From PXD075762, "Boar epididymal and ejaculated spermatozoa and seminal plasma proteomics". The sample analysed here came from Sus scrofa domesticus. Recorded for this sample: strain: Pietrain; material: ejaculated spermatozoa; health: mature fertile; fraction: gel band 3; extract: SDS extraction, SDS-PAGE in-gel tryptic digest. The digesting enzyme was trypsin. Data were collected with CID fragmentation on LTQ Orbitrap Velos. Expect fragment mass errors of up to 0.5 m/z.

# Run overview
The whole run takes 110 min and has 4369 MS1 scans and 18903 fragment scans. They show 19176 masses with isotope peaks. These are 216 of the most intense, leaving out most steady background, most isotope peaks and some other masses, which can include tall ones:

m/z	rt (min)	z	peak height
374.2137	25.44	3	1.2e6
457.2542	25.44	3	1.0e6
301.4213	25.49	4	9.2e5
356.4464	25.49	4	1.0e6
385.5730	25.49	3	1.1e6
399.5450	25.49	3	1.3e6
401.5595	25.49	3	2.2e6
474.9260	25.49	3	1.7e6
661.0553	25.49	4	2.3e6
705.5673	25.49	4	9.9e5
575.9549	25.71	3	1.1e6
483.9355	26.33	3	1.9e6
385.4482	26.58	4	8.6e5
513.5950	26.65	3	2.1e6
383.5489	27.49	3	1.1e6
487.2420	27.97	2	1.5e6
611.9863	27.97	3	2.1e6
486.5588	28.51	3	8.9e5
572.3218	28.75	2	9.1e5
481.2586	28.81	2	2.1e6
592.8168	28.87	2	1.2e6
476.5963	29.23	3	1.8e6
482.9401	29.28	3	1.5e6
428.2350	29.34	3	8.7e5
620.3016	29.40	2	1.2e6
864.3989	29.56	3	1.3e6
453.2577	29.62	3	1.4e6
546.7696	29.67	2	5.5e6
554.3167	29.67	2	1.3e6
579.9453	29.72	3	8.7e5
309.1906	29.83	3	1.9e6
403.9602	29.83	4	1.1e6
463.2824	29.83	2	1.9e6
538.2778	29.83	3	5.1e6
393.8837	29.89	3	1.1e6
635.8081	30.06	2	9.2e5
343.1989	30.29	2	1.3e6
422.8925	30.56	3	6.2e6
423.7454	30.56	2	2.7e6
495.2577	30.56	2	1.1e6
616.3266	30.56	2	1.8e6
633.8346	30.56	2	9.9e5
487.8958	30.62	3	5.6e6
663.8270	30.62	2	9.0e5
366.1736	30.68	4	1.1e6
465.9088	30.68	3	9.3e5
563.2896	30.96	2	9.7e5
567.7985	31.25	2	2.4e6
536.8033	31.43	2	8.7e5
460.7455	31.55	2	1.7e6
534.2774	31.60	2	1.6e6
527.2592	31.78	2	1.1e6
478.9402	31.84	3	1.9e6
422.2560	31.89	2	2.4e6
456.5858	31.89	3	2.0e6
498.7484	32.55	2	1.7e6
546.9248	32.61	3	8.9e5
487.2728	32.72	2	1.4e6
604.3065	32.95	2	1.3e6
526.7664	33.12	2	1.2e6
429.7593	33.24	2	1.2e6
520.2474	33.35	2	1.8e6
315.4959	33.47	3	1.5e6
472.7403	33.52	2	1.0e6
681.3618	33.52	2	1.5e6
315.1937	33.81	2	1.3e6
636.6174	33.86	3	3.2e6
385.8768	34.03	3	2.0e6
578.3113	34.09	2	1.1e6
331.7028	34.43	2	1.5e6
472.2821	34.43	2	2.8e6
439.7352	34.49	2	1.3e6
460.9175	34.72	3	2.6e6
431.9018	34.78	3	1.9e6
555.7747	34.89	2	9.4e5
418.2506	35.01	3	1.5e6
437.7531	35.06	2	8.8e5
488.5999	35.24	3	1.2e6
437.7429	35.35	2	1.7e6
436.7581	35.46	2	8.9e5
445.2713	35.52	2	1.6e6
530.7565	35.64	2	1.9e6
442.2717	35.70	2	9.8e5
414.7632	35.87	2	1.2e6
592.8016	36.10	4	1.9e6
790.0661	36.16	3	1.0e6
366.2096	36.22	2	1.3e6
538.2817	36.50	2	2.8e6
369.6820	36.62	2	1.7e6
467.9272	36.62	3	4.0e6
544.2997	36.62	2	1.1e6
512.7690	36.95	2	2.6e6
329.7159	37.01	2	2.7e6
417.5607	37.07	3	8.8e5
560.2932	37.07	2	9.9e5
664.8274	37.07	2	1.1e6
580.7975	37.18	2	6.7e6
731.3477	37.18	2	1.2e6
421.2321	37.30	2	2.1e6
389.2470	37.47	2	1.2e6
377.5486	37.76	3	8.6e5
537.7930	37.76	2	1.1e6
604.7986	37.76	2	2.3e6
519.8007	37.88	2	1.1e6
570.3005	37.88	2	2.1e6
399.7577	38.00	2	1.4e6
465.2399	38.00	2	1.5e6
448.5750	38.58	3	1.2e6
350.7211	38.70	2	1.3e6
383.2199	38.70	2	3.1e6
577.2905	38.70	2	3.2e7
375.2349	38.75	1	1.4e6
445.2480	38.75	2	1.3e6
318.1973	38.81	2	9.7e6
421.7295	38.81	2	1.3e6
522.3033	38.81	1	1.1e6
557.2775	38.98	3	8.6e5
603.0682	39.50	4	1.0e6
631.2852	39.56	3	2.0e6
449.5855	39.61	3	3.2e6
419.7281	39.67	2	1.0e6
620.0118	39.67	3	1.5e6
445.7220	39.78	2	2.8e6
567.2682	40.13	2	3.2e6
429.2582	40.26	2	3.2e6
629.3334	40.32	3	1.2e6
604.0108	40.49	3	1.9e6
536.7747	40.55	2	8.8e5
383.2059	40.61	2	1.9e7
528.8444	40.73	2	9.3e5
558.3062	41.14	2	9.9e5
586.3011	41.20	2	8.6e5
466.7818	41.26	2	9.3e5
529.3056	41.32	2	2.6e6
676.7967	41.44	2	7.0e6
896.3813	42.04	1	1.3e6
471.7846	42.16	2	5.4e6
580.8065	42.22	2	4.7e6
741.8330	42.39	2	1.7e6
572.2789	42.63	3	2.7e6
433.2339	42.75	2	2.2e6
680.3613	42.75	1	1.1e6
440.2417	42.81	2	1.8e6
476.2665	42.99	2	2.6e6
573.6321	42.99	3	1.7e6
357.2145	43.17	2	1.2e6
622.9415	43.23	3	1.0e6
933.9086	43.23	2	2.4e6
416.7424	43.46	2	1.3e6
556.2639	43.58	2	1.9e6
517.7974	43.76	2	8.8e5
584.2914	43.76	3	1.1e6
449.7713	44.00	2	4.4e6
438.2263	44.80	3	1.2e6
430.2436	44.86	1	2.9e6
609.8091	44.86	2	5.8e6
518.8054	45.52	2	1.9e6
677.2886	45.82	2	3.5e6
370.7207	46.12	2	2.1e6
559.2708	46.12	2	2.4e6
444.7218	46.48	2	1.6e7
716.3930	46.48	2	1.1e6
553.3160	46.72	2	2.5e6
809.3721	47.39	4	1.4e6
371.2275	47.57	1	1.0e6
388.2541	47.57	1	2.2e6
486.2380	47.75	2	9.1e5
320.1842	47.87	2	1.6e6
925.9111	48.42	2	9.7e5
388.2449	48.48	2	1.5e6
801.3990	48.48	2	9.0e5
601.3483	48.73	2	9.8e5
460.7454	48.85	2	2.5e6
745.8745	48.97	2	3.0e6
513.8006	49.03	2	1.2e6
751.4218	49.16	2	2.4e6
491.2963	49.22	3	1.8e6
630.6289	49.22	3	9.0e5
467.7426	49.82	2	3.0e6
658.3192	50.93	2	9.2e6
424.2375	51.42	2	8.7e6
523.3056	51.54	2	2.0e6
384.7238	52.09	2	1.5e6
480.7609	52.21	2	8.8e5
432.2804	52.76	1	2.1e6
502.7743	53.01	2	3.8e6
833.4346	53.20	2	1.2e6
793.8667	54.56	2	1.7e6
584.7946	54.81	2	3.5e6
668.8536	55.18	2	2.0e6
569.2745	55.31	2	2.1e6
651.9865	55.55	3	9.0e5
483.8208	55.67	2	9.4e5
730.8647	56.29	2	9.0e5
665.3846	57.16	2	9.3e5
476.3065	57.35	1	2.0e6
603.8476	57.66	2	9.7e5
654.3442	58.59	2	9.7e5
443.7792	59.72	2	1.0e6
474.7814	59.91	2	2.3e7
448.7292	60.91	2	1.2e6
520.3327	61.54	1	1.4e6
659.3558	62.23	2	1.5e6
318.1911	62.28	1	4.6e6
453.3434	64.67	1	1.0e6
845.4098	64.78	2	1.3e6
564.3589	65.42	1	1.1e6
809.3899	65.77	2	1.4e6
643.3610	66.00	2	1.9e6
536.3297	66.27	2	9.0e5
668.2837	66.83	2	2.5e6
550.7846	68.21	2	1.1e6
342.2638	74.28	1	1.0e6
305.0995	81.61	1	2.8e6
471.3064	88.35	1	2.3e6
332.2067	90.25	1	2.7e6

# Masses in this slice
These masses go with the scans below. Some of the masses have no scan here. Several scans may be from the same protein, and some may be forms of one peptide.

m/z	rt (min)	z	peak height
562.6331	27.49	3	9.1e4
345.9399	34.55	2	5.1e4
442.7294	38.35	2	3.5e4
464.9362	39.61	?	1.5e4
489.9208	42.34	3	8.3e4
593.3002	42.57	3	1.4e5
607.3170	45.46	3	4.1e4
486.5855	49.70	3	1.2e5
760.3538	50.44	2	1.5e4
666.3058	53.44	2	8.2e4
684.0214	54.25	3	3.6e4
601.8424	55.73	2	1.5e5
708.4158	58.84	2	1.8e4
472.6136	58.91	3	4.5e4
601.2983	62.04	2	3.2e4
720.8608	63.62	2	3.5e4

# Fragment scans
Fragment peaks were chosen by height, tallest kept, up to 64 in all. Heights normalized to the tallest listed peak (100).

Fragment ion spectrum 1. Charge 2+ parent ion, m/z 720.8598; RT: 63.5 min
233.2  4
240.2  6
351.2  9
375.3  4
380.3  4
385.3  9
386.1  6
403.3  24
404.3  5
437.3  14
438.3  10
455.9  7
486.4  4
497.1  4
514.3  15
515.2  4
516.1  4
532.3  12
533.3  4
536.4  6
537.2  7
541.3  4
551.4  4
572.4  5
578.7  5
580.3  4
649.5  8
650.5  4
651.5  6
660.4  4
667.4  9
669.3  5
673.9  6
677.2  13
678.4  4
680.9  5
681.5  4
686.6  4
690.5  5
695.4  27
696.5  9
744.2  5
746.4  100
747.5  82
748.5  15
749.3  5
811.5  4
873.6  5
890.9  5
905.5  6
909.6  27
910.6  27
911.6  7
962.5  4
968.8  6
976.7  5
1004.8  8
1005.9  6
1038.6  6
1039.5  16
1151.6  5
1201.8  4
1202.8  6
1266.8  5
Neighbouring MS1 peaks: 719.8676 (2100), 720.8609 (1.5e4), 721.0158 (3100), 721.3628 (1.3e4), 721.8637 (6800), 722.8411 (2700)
Matched peaks: 437.3 [y3] | 536.4 [y4] | 649.5 [y5] | 746.4 [y6] | 909.6 [y7] | 1038.6 [y8] | 1201.8 [y9] | 240.2 [b2] | 403.3 [b3] | 532.3 [b4] | 695.4 [b5] | 905.5 [b7] | 1151.6 [b9] | 1266.8 [b10] | 385.3 [b3-H2O] | 514.3 [b4-H2O] | 375.3 [a3] | 667.4 [a5] | 404.3 [b3 iso1] | 533.3 [b4 iso1] | 650.5 [y5 iso1] | 696.5 [b5 iso1]
Candidate sequences:
* [Gln->pyro-Glu]-QKYEYPLVFDR	99%

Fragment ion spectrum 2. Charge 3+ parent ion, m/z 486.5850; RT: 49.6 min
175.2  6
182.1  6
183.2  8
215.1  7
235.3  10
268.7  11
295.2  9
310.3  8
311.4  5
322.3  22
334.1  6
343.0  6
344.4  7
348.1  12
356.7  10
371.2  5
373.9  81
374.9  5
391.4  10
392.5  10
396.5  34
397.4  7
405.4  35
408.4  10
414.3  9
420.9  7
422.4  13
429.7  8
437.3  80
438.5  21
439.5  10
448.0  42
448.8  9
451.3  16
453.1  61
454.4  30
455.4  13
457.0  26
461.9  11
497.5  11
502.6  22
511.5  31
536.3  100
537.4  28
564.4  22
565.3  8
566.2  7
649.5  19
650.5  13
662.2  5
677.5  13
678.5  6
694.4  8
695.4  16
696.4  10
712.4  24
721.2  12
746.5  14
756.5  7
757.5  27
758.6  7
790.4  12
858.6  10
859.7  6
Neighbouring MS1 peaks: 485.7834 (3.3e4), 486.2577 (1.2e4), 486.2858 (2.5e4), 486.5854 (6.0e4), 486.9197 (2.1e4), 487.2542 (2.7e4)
Relative to scan 1, this peptide measures about 17.03 Da heavier. Shared peaks include scan 1's y3, y4, y5 and y6. Moved by the same mass: scan 1's b5 to 712.4.
Matched peaks: 175.2 [y1] | 437.3 [y3] | 536.3 [y4] | 649.5 [y5] | 746.5 [y6] | 373.9 [y6++] | 712.4 [b5] | 356.7 [b5++] | 405.4 [b6++] | 461.9 [b7++] | 511.5 [b8++] | 694.4 [b5-H2O] | 396.5 [b6-H2O++] | 453.1 [b7-H2O++] | 438.5 [y3 iso1] | 537.4 [y4 iso1]
Candidate sequences:
* QKYEYPLVFDR	99%

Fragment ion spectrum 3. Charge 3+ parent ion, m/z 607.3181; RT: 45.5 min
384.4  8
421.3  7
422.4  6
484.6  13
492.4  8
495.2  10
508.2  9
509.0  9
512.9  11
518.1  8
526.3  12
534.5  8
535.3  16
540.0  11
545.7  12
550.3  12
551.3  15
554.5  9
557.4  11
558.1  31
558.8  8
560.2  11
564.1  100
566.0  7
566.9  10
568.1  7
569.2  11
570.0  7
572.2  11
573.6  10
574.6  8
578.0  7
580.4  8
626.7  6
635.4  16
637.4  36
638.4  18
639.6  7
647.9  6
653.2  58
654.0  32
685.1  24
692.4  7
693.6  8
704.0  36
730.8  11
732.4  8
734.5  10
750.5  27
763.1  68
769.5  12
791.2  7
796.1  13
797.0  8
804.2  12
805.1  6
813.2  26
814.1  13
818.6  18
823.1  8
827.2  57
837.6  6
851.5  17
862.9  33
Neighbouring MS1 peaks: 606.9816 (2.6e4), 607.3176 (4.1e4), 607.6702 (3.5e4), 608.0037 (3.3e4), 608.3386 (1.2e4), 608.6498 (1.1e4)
Matched peaks: 421.3 [y3] | 550.3 [y4] | 637.4 [y5] | 750.5 [y6] | 851.5 [y7] | 769.5 [y14++] | 813.2 [y15++] | 535.3 [b11++] | 823.1 [b16++] | 526.3 [y9++ or b11-H2O++] | 635.4 [b13++ or b7-H2O] | 638.4 [y5 iso1]
Candidate sequences:
* GHSGVKSDSLTLSEFVR at M+1	99%

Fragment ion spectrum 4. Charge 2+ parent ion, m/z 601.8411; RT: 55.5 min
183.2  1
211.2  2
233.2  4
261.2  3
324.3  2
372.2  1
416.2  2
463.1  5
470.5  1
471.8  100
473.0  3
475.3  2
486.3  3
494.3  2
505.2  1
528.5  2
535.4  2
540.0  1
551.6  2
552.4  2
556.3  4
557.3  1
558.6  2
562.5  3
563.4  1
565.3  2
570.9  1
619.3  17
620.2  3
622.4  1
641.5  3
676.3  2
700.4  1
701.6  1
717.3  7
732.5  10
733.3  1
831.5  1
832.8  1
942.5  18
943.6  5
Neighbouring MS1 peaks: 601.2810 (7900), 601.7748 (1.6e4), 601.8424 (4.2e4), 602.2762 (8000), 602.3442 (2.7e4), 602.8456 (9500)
Matched peaks: 475.3 [y4] | 562.5 [y5] | 619.3 [y6] | 732.5 [y7] | 942.5 [y9] | 471.8 [y9++] | 261.2 [b2] | 641.5 [b6] | 233.2 [a2] | 556.3 [a5] | 563.4 [y5 iso1] | 620.2 [y6 iso1] | 733.3 [y7 iso1] | 943.6 [y9 iso1]
Candidate sequences:
* FLPLIGSEAQK	99%

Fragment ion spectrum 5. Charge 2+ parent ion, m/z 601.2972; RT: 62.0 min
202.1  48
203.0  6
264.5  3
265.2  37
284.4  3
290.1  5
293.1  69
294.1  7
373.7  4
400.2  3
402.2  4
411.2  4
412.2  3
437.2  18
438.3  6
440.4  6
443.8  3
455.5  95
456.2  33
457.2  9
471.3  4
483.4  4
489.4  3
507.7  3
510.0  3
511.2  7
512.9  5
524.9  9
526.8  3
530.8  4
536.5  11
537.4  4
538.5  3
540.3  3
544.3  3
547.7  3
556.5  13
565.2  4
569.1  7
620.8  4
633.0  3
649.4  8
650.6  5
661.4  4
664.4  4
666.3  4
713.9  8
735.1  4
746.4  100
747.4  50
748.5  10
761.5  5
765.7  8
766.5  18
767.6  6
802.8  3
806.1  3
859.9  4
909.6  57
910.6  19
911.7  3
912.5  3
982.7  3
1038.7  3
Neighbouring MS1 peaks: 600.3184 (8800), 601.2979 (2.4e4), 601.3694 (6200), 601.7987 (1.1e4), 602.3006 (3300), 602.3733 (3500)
Compared with scan 2, this peptide measures about 256.15 Da lighter. Shared peaks include scan 2's y3, y5, y6 and y6++. Moved by the same mass: scan 2's b5 to 456.2 (b3 here).
Matched peaks: 290.1 [y2] | 437.2 [y3] | 649.4 [y5] | 746.4 [y6] | 373.7 [y6++] | 909.6 [y7] | 455.5 [y7++] | 1038.7 [y8] | 293.1 [b2] | 456.2 [b3] | 666.3 [b5] | 912.5 [b7] | 265.2 [a2] | 457.2 [b3 iso1] | 747.4 [y6 iso1] | 910.6 [y7 iso1]
Candidate sequences:
* YEYPLVFDR	99%

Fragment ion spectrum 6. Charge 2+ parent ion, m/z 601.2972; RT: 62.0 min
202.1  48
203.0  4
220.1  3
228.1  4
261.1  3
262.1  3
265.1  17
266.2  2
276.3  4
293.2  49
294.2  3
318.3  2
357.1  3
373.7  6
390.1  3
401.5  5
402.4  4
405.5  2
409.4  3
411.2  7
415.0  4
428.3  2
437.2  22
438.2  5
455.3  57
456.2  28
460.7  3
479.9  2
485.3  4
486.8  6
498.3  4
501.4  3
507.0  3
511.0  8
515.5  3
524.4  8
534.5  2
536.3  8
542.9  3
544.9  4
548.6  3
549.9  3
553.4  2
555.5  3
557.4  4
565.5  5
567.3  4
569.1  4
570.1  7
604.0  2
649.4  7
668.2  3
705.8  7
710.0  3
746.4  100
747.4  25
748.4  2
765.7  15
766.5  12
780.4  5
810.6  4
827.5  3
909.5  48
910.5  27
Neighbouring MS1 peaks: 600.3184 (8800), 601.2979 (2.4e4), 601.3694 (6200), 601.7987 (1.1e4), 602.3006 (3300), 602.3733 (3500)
Same precursor as scan 5 and at about the same time. Shared peaks include that scan's b2, b3, y3, y5, y6, y7 and y7++.
Matched peaks: 437.2 [y3] | 536.3 [y4] | 649.4 [y5] | 746.4 [y6] | 909.5 [y7] | 455.3 [y7++] | 293.2 [b2] | 456.2 [b3] | 265.1 [a2] | 910.5 [y7 iso1]
Candidate sequences:
* YEYPLVFDR	99%

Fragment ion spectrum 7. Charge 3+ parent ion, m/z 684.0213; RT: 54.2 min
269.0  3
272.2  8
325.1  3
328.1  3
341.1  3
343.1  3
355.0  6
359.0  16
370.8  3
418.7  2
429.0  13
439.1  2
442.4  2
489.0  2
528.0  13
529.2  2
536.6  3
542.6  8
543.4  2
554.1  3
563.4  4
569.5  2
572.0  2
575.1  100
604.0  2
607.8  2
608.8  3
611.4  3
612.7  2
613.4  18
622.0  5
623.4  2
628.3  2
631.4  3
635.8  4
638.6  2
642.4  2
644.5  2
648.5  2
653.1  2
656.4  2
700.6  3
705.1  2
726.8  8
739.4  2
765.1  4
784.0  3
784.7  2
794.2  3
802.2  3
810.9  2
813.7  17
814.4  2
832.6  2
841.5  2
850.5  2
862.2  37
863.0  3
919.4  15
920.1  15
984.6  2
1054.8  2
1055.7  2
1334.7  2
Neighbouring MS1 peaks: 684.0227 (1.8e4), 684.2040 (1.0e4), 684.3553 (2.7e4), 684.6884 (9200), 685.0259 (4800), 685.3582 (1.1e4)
Matched peaks: 272.2 [y2] | 642.4 [y5] | 528.0 [y9++] | 635.8 [y11++] | 700.6 [y12++] | 765.1 [y13++] | 813.7 [y14++] | 542.6 [y14+++] | 862.2 [y15++] | 575.1 [y15+++] | 919.4 [y16++] | 613.4 [y16+++] | 328.1 [b3] | 705.1 [b13++]
Candidate sequences:
* VLDPPEETDPAFPKIEPR	99%

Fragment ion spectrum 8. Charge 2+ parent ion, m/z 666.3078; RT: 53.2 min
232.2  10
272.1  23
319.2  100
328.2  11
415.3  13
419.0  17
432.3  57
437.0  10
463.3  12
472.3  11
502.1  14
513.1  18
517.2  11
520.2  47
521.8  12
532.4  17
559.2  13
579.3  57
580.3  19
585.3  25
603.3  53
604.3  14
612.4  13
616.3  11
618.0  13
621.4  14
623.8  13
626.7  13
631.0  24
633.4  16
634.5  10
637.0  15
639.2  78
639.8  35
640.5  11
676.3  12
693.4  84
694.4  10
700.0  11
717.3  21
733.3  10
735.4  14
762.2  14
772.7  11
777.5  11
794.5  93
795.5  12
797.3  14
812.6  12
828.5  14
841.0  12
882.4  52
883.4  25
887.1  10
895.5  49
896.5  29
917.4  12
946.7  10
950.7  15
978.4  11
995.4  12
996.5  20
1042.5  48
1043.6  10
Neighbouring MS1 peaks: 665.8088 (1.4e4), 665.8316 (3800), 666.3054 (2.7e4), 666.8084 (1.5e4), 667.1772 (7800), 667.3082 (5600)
Matched peaks: 232.2 [y2] | 319.2 [y3] | 432.3 [y4] | 579.3 [y5] | 693.4 [y6] | 794.5 [y7] | 895.5 [y8] | 1042.5 [y9] | 521.8 [y9++] | 639.2 [b5] | 415.3 [y4-NH3] | 676.3 [y6-NH3] | 272.1 [b2-H2O] | 520.2 [b4-H2O] | 735.4 [b6-H2O] | 882.4 [b7-H2O] | 995.4 [b8-H2O] | 580.3 [y5 iso1] | 694.4 [y6 iso1] | 795.5 [y7 iso1] | 883.4 [b7-H2O iso1] | 896.5 [y8 iso1] | 1043.6 [y9 iso1]
Candidate sequences:
* EC[Carbamidomethyl]FTTNFISGR	99%

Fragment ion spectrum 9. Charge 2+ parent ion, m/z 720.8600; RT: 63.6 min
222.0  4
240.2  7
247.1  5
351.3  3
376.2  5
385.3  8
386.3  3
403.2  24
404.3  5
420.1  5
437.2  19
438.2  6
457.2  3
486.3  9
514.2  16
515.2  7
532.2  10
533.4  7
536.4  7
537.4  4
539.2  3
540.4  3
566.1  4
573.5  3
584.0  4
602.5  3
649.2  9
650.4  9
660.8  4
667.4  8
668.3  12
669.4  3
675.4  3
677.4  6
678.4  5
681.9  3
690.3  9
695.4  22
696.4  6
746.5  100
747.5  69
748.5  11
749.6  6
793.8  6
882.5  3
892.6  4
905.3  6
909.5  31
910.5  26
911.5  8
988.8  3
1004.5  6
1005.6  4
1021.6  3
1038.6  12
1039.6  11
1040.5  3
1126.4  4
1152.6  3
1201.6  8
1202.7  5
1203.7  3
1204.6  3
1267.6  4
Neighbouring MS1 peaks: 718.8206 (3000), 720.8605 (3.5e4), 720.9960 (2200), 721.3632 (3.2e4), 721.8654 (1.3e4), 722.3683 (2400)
Same precursor as scan 1 and at about the same time. The peaks in common include that scan's b5, b7, y3, y4, y6, y7, y8 and y9.
Matched peaks: 437.2 [y3] | 536.4 [y4] | 746.5 [y6] | 909.5 [y7] | 1038.6 [y8] | 1201.6 [y9] | 240.2 [b2] | 403.2 [b3] | 532.2 [b4] | 695.4 [b5] | 905.3 [b7] | 1004.5 [b8] | 1021.6 [y8-NH3] | 385.3 [b3-H2O] | 514.2 [b4-H2O] | 677.4 [b5-H2O] | 667.4 [a5] | 404.3 [b3 iso1] | 438.2 [y3 iso1] | 696.4 [b5 iso1] | 1005.6 [b8 iso1] | 1202.7 [y9 iso1]
Candidate sequences:
* [Gln->pyro-Glu]-QKYEYPLVFDR	99%

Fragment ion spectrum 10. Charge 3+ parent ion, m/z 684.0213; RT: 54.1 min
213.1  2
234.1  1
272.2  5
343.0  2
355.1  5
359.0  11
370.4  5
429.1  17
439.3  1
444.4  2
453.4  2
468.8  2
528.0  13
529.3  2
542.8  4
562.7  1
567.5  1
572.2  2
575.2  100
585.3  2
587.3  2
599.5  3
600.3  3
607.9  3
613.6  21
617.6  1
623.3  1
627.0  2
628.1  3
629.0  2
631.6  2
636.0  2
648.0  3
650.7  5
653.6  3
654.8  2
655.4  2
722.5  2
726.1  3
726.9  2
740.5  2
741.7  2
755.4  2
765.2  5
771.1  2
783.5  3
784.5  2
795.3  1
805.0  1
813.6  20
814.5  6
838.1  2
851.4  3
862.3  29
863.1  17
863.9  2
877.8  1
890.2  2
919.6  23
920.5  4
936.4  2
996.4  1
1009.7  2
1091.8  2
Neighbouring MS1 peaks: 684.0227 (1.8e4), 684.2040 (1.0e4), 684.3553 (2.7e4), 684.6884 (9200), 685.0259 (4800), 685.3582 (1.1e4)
Same precursor as scan 7 and at about the same time. Recurring here: scan 7's y11++, y13++, y14++, y14+++, y15++, y15+++, y16++ and y16+++.
Matched peaks: 272.2 [y2] | 370.4 [y6++] | 528.0 [y9++] | 585.3 [y10++] | 636.0 [y11++] | 765.2 [y13++] | 813.6 [y14++] | 542.8 [y14+++] | 862.3 [y15++] | 575.2 [y15+++] | 919.6 [y16++] | 613.6 [y16+++] | 627.0 [y11-H2O++]
Candidate sequences:
* VLDPPEETDPAFPKIEPR	99%

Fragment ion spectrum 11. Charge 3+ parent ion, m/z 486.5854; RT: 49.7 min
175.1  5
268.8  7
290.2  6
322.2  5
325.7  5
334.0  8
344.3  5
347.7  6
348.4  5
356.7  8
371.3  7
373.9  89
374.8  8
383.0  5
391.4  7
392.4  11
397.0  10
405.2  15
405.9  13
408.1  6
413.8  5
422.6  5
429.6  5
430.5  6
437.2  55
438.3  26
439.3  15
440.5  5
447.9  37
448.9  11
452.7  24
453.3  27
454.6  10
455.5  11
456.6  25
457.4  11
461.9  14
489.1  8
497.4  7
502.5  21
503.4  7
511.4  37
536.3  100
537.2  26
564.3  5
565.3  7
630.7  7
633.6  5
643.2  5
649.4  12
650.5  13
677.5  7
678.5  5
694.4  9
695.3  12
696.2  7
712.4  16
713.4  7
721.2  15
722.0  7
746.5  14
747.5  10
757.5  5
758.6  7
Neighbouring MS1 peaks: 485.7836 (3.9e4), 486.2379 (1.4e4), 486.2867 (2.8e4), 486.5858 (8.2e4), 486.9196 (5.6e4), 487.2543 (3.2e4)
The same precursor as scan 2 and at about the same time. Recurring here: that scan's b7++, b8++, y1, y3, y4, y5, y6 and y6++.
Matched peaks: 175.1 [y1] | 290.2 [y2] | 437.2 [y3] | 536.3 [y4] | 649.4 [y5] | 746.5 [y6] | 373.9 [y6++] | 455.5 [y7++] | 712.4 [b5] | 356.7 [b5++] | 405.2 [b6++] | 461.9 [b7++] | 511.4 [b8++] | 694.4 [b5-H2O] | 502.5 [b8-H2O++] | 537.2 [y4 iso1] | 713.4 [b5 iso1]
Candidate sequences:
* QKYEYPLVFDR	99%

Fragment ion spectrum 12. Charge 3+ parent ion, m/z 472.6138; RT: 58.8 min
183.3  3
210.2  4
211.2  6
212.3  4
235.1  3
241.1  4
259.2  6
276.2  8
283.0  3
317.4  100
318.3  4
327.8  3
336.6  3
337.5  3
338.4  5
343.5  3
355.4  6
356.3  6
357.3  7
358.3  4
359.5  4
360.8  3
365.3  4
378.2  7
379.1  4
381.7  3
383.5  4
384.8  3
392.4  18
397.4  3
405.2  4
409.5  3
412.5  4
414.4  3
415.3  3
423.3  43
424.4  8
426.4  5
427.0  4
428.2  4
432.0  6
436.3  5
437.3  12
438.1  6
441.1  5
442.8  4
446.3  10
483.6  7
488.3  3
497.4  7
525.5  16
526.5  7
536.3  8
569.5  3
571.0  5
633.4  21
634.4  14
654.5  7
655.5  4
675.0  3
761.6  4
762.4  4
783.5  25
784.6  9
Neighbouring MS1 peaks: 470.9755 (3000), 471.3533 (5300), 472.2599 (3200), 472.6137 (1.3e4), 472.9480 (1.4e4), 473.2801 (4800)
Matched peaks: 276.2 [y2] | 423.3 [y3] | 536.3 [y4] | 633.4 [y5] | 317.4 [y5++] | 381.7 [y6++] | 446.3 [y7++] | 355.4 [b3] | 525.5 [b5] | 654.5 [b6] | 783.5 [b7] | 392.4 [b7++] | 437.3 [y7-H2O++] | 424.4 [y3 iso1] | 526.5 [b5 iso1] | 655.5 [b6 iso1] | 784.6 [b7 iso1]
Candidate sequences:
* KLLGIEEPLFTR	99%

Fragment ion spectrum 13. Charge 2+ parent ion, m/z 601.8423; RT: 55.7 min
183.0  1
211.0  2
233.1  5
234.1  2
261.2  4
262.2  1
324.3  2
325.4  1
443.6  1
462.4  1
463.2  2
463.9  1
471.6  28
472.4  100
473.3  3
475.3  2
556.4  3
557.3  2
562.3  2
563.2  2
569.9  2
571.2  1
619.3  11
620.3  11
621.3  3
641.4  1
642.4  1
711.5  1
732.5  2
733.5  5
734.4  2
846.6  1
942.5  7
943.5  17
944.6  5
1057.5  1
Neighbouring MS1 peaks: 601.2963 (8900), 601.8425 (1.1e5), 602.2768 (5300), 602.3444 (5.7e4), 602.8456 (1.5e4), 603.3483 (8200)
The same precursor as scan 4 and at about the same time. Shared peaks include scan 4's b2, b6, y4, y6, y7, y9 and y9++.
Matched peaks: 475.3 [y4] | 619.3 [y6] | 732.5 [y7] | 942.5 [y9] | 471.6 [y9++] | 261.2 [b2] | 641.4 [b6] | 233.1 [a2] | 556.4 [a5]
Candidate sequences:
* FLPLIGSEAQK	99%

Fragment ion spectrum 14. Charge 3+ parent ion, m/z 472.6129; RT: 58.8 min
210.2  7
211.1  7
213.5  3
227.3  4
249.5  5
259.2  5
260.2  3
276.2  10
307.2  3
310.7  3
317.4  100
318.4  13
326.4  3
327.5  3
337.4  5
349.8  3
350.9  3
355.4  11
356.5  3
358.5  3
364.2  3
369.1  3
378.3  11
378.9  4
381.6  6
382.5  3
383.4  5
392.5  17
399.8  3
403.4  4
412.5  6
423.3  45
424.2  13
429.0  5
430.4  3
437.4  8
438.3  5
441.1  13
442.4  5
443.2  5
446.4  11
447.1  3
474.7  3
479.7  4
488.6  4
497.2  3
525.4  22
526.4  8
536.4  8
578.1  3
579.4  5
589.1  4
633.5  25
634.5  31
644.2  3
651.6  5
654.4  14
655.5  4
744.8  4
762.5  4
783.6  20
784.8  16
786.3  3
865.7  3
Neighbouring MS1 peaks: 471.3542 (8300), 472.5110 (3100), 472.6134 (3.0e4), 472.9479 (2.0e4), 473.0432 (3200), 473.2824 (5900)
The same precursor as scan 12 and at about the same time. Recurring here: that scan's b7, b7++, y2, y3, y4, y5, y5++ and y7++.
Matched peaks: 276.2 [y2] | 423.3 [y3] | 536.4 [y4] | 633.5 [y5] | 317.4 [y5++] | 762.5 [y6] | 446.4 [y7++] | 355.4 [b3] | 412.5 [b4] | 525.4 [b5] | 654.4 [b6] | 783.6 [b7] | 392.5 [b7++] | 441.1 [b8++] | 437.4 [y7-H2O++] | 356.5 [b3 iso1] | 424.2 [y3 iso1] | 526.4 [b5 iso1] | 655.5 [b6 iso1]
Candidate sequences:
* KLLGIEEPLFTR	99%

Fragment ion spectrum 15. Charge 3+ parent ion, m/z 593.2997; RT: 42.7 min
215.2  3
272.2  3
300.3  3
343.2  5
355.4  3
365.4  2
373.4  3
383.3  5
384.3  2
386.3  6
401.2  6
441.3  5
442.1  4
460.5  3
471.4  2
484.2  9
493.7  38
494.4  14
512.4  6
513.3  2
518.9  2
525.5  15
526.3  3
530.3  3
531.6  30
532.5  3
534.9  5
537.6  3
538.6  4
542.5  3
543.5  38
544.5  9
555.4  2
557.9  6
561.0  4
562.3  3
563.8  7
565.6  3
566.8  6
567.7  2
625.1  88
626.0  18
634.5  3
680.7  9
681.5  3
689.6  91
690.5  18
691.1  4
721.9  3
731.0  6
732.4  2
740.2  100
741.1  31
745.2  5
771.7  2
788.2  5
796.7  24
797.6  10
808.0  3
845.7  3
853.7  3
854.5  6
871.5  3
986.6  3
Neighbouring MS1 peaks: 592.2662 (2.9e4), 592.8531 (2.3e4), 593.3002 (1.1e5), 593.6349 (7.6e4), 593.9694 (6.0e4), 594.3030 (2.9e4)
Matched peaks: 343.2 [y3] | 471.4 [y4] | 634.5 [y5] | 986.6 [y8] | 543.5 [y9++] | 625.1 [y10++] | 689.6 [y11++] | 740.2 [y12++] | 796.7 [y13++] | 531.6 [y13+++] | 300.3 [b3] | 401.2 [b4] | 530.3 [b5] | 525.5 [y13-H2O+++] | 493.7 [y8++ or y12+++] | 680.7 [y11-H2O++ or y11-NH3++]
Candidate sequences:
* ADLTEYVSQHYKAPR	99%

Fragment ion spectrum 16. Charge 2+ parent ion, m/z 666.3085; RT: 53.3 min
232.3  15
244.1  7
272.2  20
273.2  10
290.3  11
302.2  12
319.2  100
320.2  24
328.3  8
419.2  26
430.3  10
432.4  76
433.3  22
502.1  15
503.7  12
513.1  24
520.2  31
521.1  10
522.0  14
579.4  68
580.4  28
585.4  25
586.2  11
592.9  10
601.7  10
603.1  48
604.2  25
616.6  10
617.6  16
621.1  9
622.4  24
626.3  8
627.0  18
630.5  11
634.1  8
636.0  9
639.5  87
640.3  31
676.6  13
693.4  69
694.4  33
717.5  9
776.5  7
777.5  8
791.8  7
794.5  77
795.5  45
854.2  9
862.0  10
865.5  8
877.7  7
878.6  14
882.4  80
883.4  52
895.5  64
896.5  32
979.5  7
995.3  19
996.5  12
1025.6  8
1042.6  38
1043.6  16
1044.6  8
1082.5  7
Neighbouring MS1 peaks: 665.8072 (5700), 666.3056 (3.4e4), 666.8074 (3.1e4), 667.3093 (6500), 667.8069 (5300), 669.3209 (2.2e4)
The same precursor as scan 8 and at about the same time. Recurring here: scan 8's y3, y4, y5, y6, y7, y8, y9 and y9++.
Matched peaks: 232.3 [y2] | 319.2 [y3] | 432.4 [y4] | 579.4 [y5] | 693.4 [y6] | 794.5 [y7] | 895.5 [y8] | 1042.6 [y9] | 522.0 [y9++] | 302.2 [y3-NH3] | 776.5 [y7-H2O] | 777.5 [y7-NH3] | 1025.6 [y9-NH3] | 272.2 [b2-H2O] | 419.2 [b3-H2O] | 520.2 [b4-H2O] | 882.4 [b7-H2O] | 1082.5 [b9-H2O] | 290.3 [y5++ or b2] | 433.3 [y4 iso1] | 521.1 [b4-H2O iso1] | 580.4 [y5 iso1] | 694.4 [y6 iso1] | 795.5 [y7 iso1] | 883.4 [b7-H2O iso1] | 896.5 [y8 iso1] | 1043.6 [y9 iso1]
Candidate sequences:
* EC[Carbamidomethyl]FTTNFISGR	99%

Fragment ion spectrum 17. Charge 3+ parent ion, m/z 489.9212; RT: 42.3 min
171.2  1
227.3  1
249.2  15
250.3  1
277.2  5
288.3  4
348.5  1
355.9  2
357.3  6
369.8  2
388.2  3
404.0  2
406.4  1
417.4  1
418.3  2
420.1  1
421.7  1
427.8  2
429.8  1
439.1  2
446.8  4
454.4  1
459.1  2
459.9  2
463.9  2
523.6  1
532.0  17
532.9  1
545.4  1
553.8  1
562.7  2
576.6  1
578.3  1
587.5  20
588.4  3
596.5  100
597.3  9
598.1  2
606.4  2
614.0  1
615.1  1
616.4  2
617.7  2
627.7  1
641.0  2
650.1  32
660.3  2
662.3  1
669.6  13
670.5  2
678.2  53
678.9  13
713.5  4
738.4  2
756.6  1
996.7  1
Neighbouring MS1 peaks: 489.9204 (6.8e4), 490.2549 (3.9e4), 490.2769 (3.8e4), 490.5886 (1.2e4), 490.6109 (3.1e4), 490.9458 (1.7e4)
Matched peaks: 288.3 [y2] | 439.1 [y7++] | 532.0 [y8++] | 596.5 [y9++] | 678.2 [y10++] | 277.2 [b2] | 587.5 [y9-H2O++] | 249.2 [a2]
Candidate sequences:
* LYEWTTEKELR	95%

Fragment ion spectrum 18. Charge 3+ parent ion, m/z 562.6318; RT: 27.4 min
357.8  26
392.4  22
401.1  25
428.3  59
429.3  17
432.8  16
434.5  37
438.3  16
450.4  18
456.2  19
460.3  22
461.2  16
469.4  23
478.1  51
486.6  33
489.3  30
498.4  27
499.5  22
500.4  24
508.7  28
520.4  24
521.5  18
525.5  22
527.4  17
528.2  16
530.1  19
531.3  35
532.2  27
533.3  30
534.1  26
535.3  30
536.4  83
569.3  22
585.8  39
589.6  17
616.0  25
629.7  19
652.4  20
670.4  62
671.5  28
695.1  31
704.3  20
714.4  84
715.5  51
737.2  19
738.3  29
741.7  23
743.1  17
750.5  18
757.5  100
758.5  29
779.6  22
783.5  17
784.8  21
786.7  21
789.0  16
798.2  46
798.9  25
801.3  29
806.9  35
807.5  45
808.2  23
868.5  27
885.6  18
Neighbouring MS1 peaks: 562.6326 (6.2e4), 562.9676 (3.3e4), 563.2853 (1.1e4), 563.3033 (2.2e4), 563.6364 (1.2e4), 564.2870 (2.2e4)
Matched peaks: 801.3 [y8] | 885.6 [b10] | 536.4 [b6-H2O] | 357.8 [b7++ or y7++] | 486.6 [y11++ or b11++] | 714.4 [y7 or b7]
Candidate sequences:
* LAGKLAC[Carbamidomethyl]GGGSRPAGASR	40%

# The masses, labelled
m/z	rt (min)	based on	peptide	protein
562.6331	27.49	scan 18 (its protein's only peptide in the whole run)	LAGKLAC[Carbamidomethyl]GGGSRPAGASR (only a guess)	MGMT, if the peptide is right (rests on one peptide)
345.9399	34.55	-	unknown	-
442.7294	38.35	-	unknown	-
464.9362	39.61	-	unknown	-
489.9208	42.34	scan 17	LYEWTTEKELR	DNA damage-binding protein 1 (A0A8D0TXF6)
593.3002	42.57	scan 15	ADLTEYVSQHYKAPR	UQCRC1
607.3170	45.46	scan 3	GHSGVKSDSLTLSEFVR at M+1	SAM domain-containing protein (A0A8D0T5G2)
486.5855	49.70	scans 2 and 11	QKYEYPLVFDR	WD repeat domain 64 (A0A4X1TGH0)
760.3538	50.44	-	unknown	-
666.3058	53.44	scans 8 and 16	EC[Carbamidomethyl]FTTNFISGR	SAM domain-containing protein (A0A8D0T5G2)
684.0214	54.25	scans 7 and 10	VLDPPEETDPAFPKIEPR	SAM domain-containing protein (A0A8D0T5G2)
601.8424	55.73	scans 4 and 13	FLPLIGSEAQK	WD repeat domain 64 (A0A4X1TGH0)
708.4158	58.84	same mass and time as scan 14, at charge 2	KLLGIEEPLFTR	SAM domain-containing protein (A0A8D0T5G2)
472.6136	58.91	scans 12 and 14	KLLGIEEPLFTR	SAM domain-containing protein (A0A8D0T5G2)
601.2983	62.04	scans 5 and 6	YEYPLVFDR	WD repeat domain 64 (A0A4X1TGH0)
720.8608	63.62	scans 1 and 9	[Gln->pyro-Glu]-QKYEYPLVFDR	WD repeat domain 64 (A0A4X1TGH0)

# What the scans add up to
- Scans 1, 2, 4, 5, 6, 9, 11 and 13: 3 peptides of WD repeat domain 64 (A0A4X1TGH0). These scans cover residues 942-952 and 1025-1035 of its 1081 residues.
- Scans 3, 7, 8, 10, 12, 14 and 16: 4 peptides of SAM domain-containing protein (A0A8D0T5G2). These scans cover residues 326-343, 540-550, 580-591 and 609-625 of its 635 residues.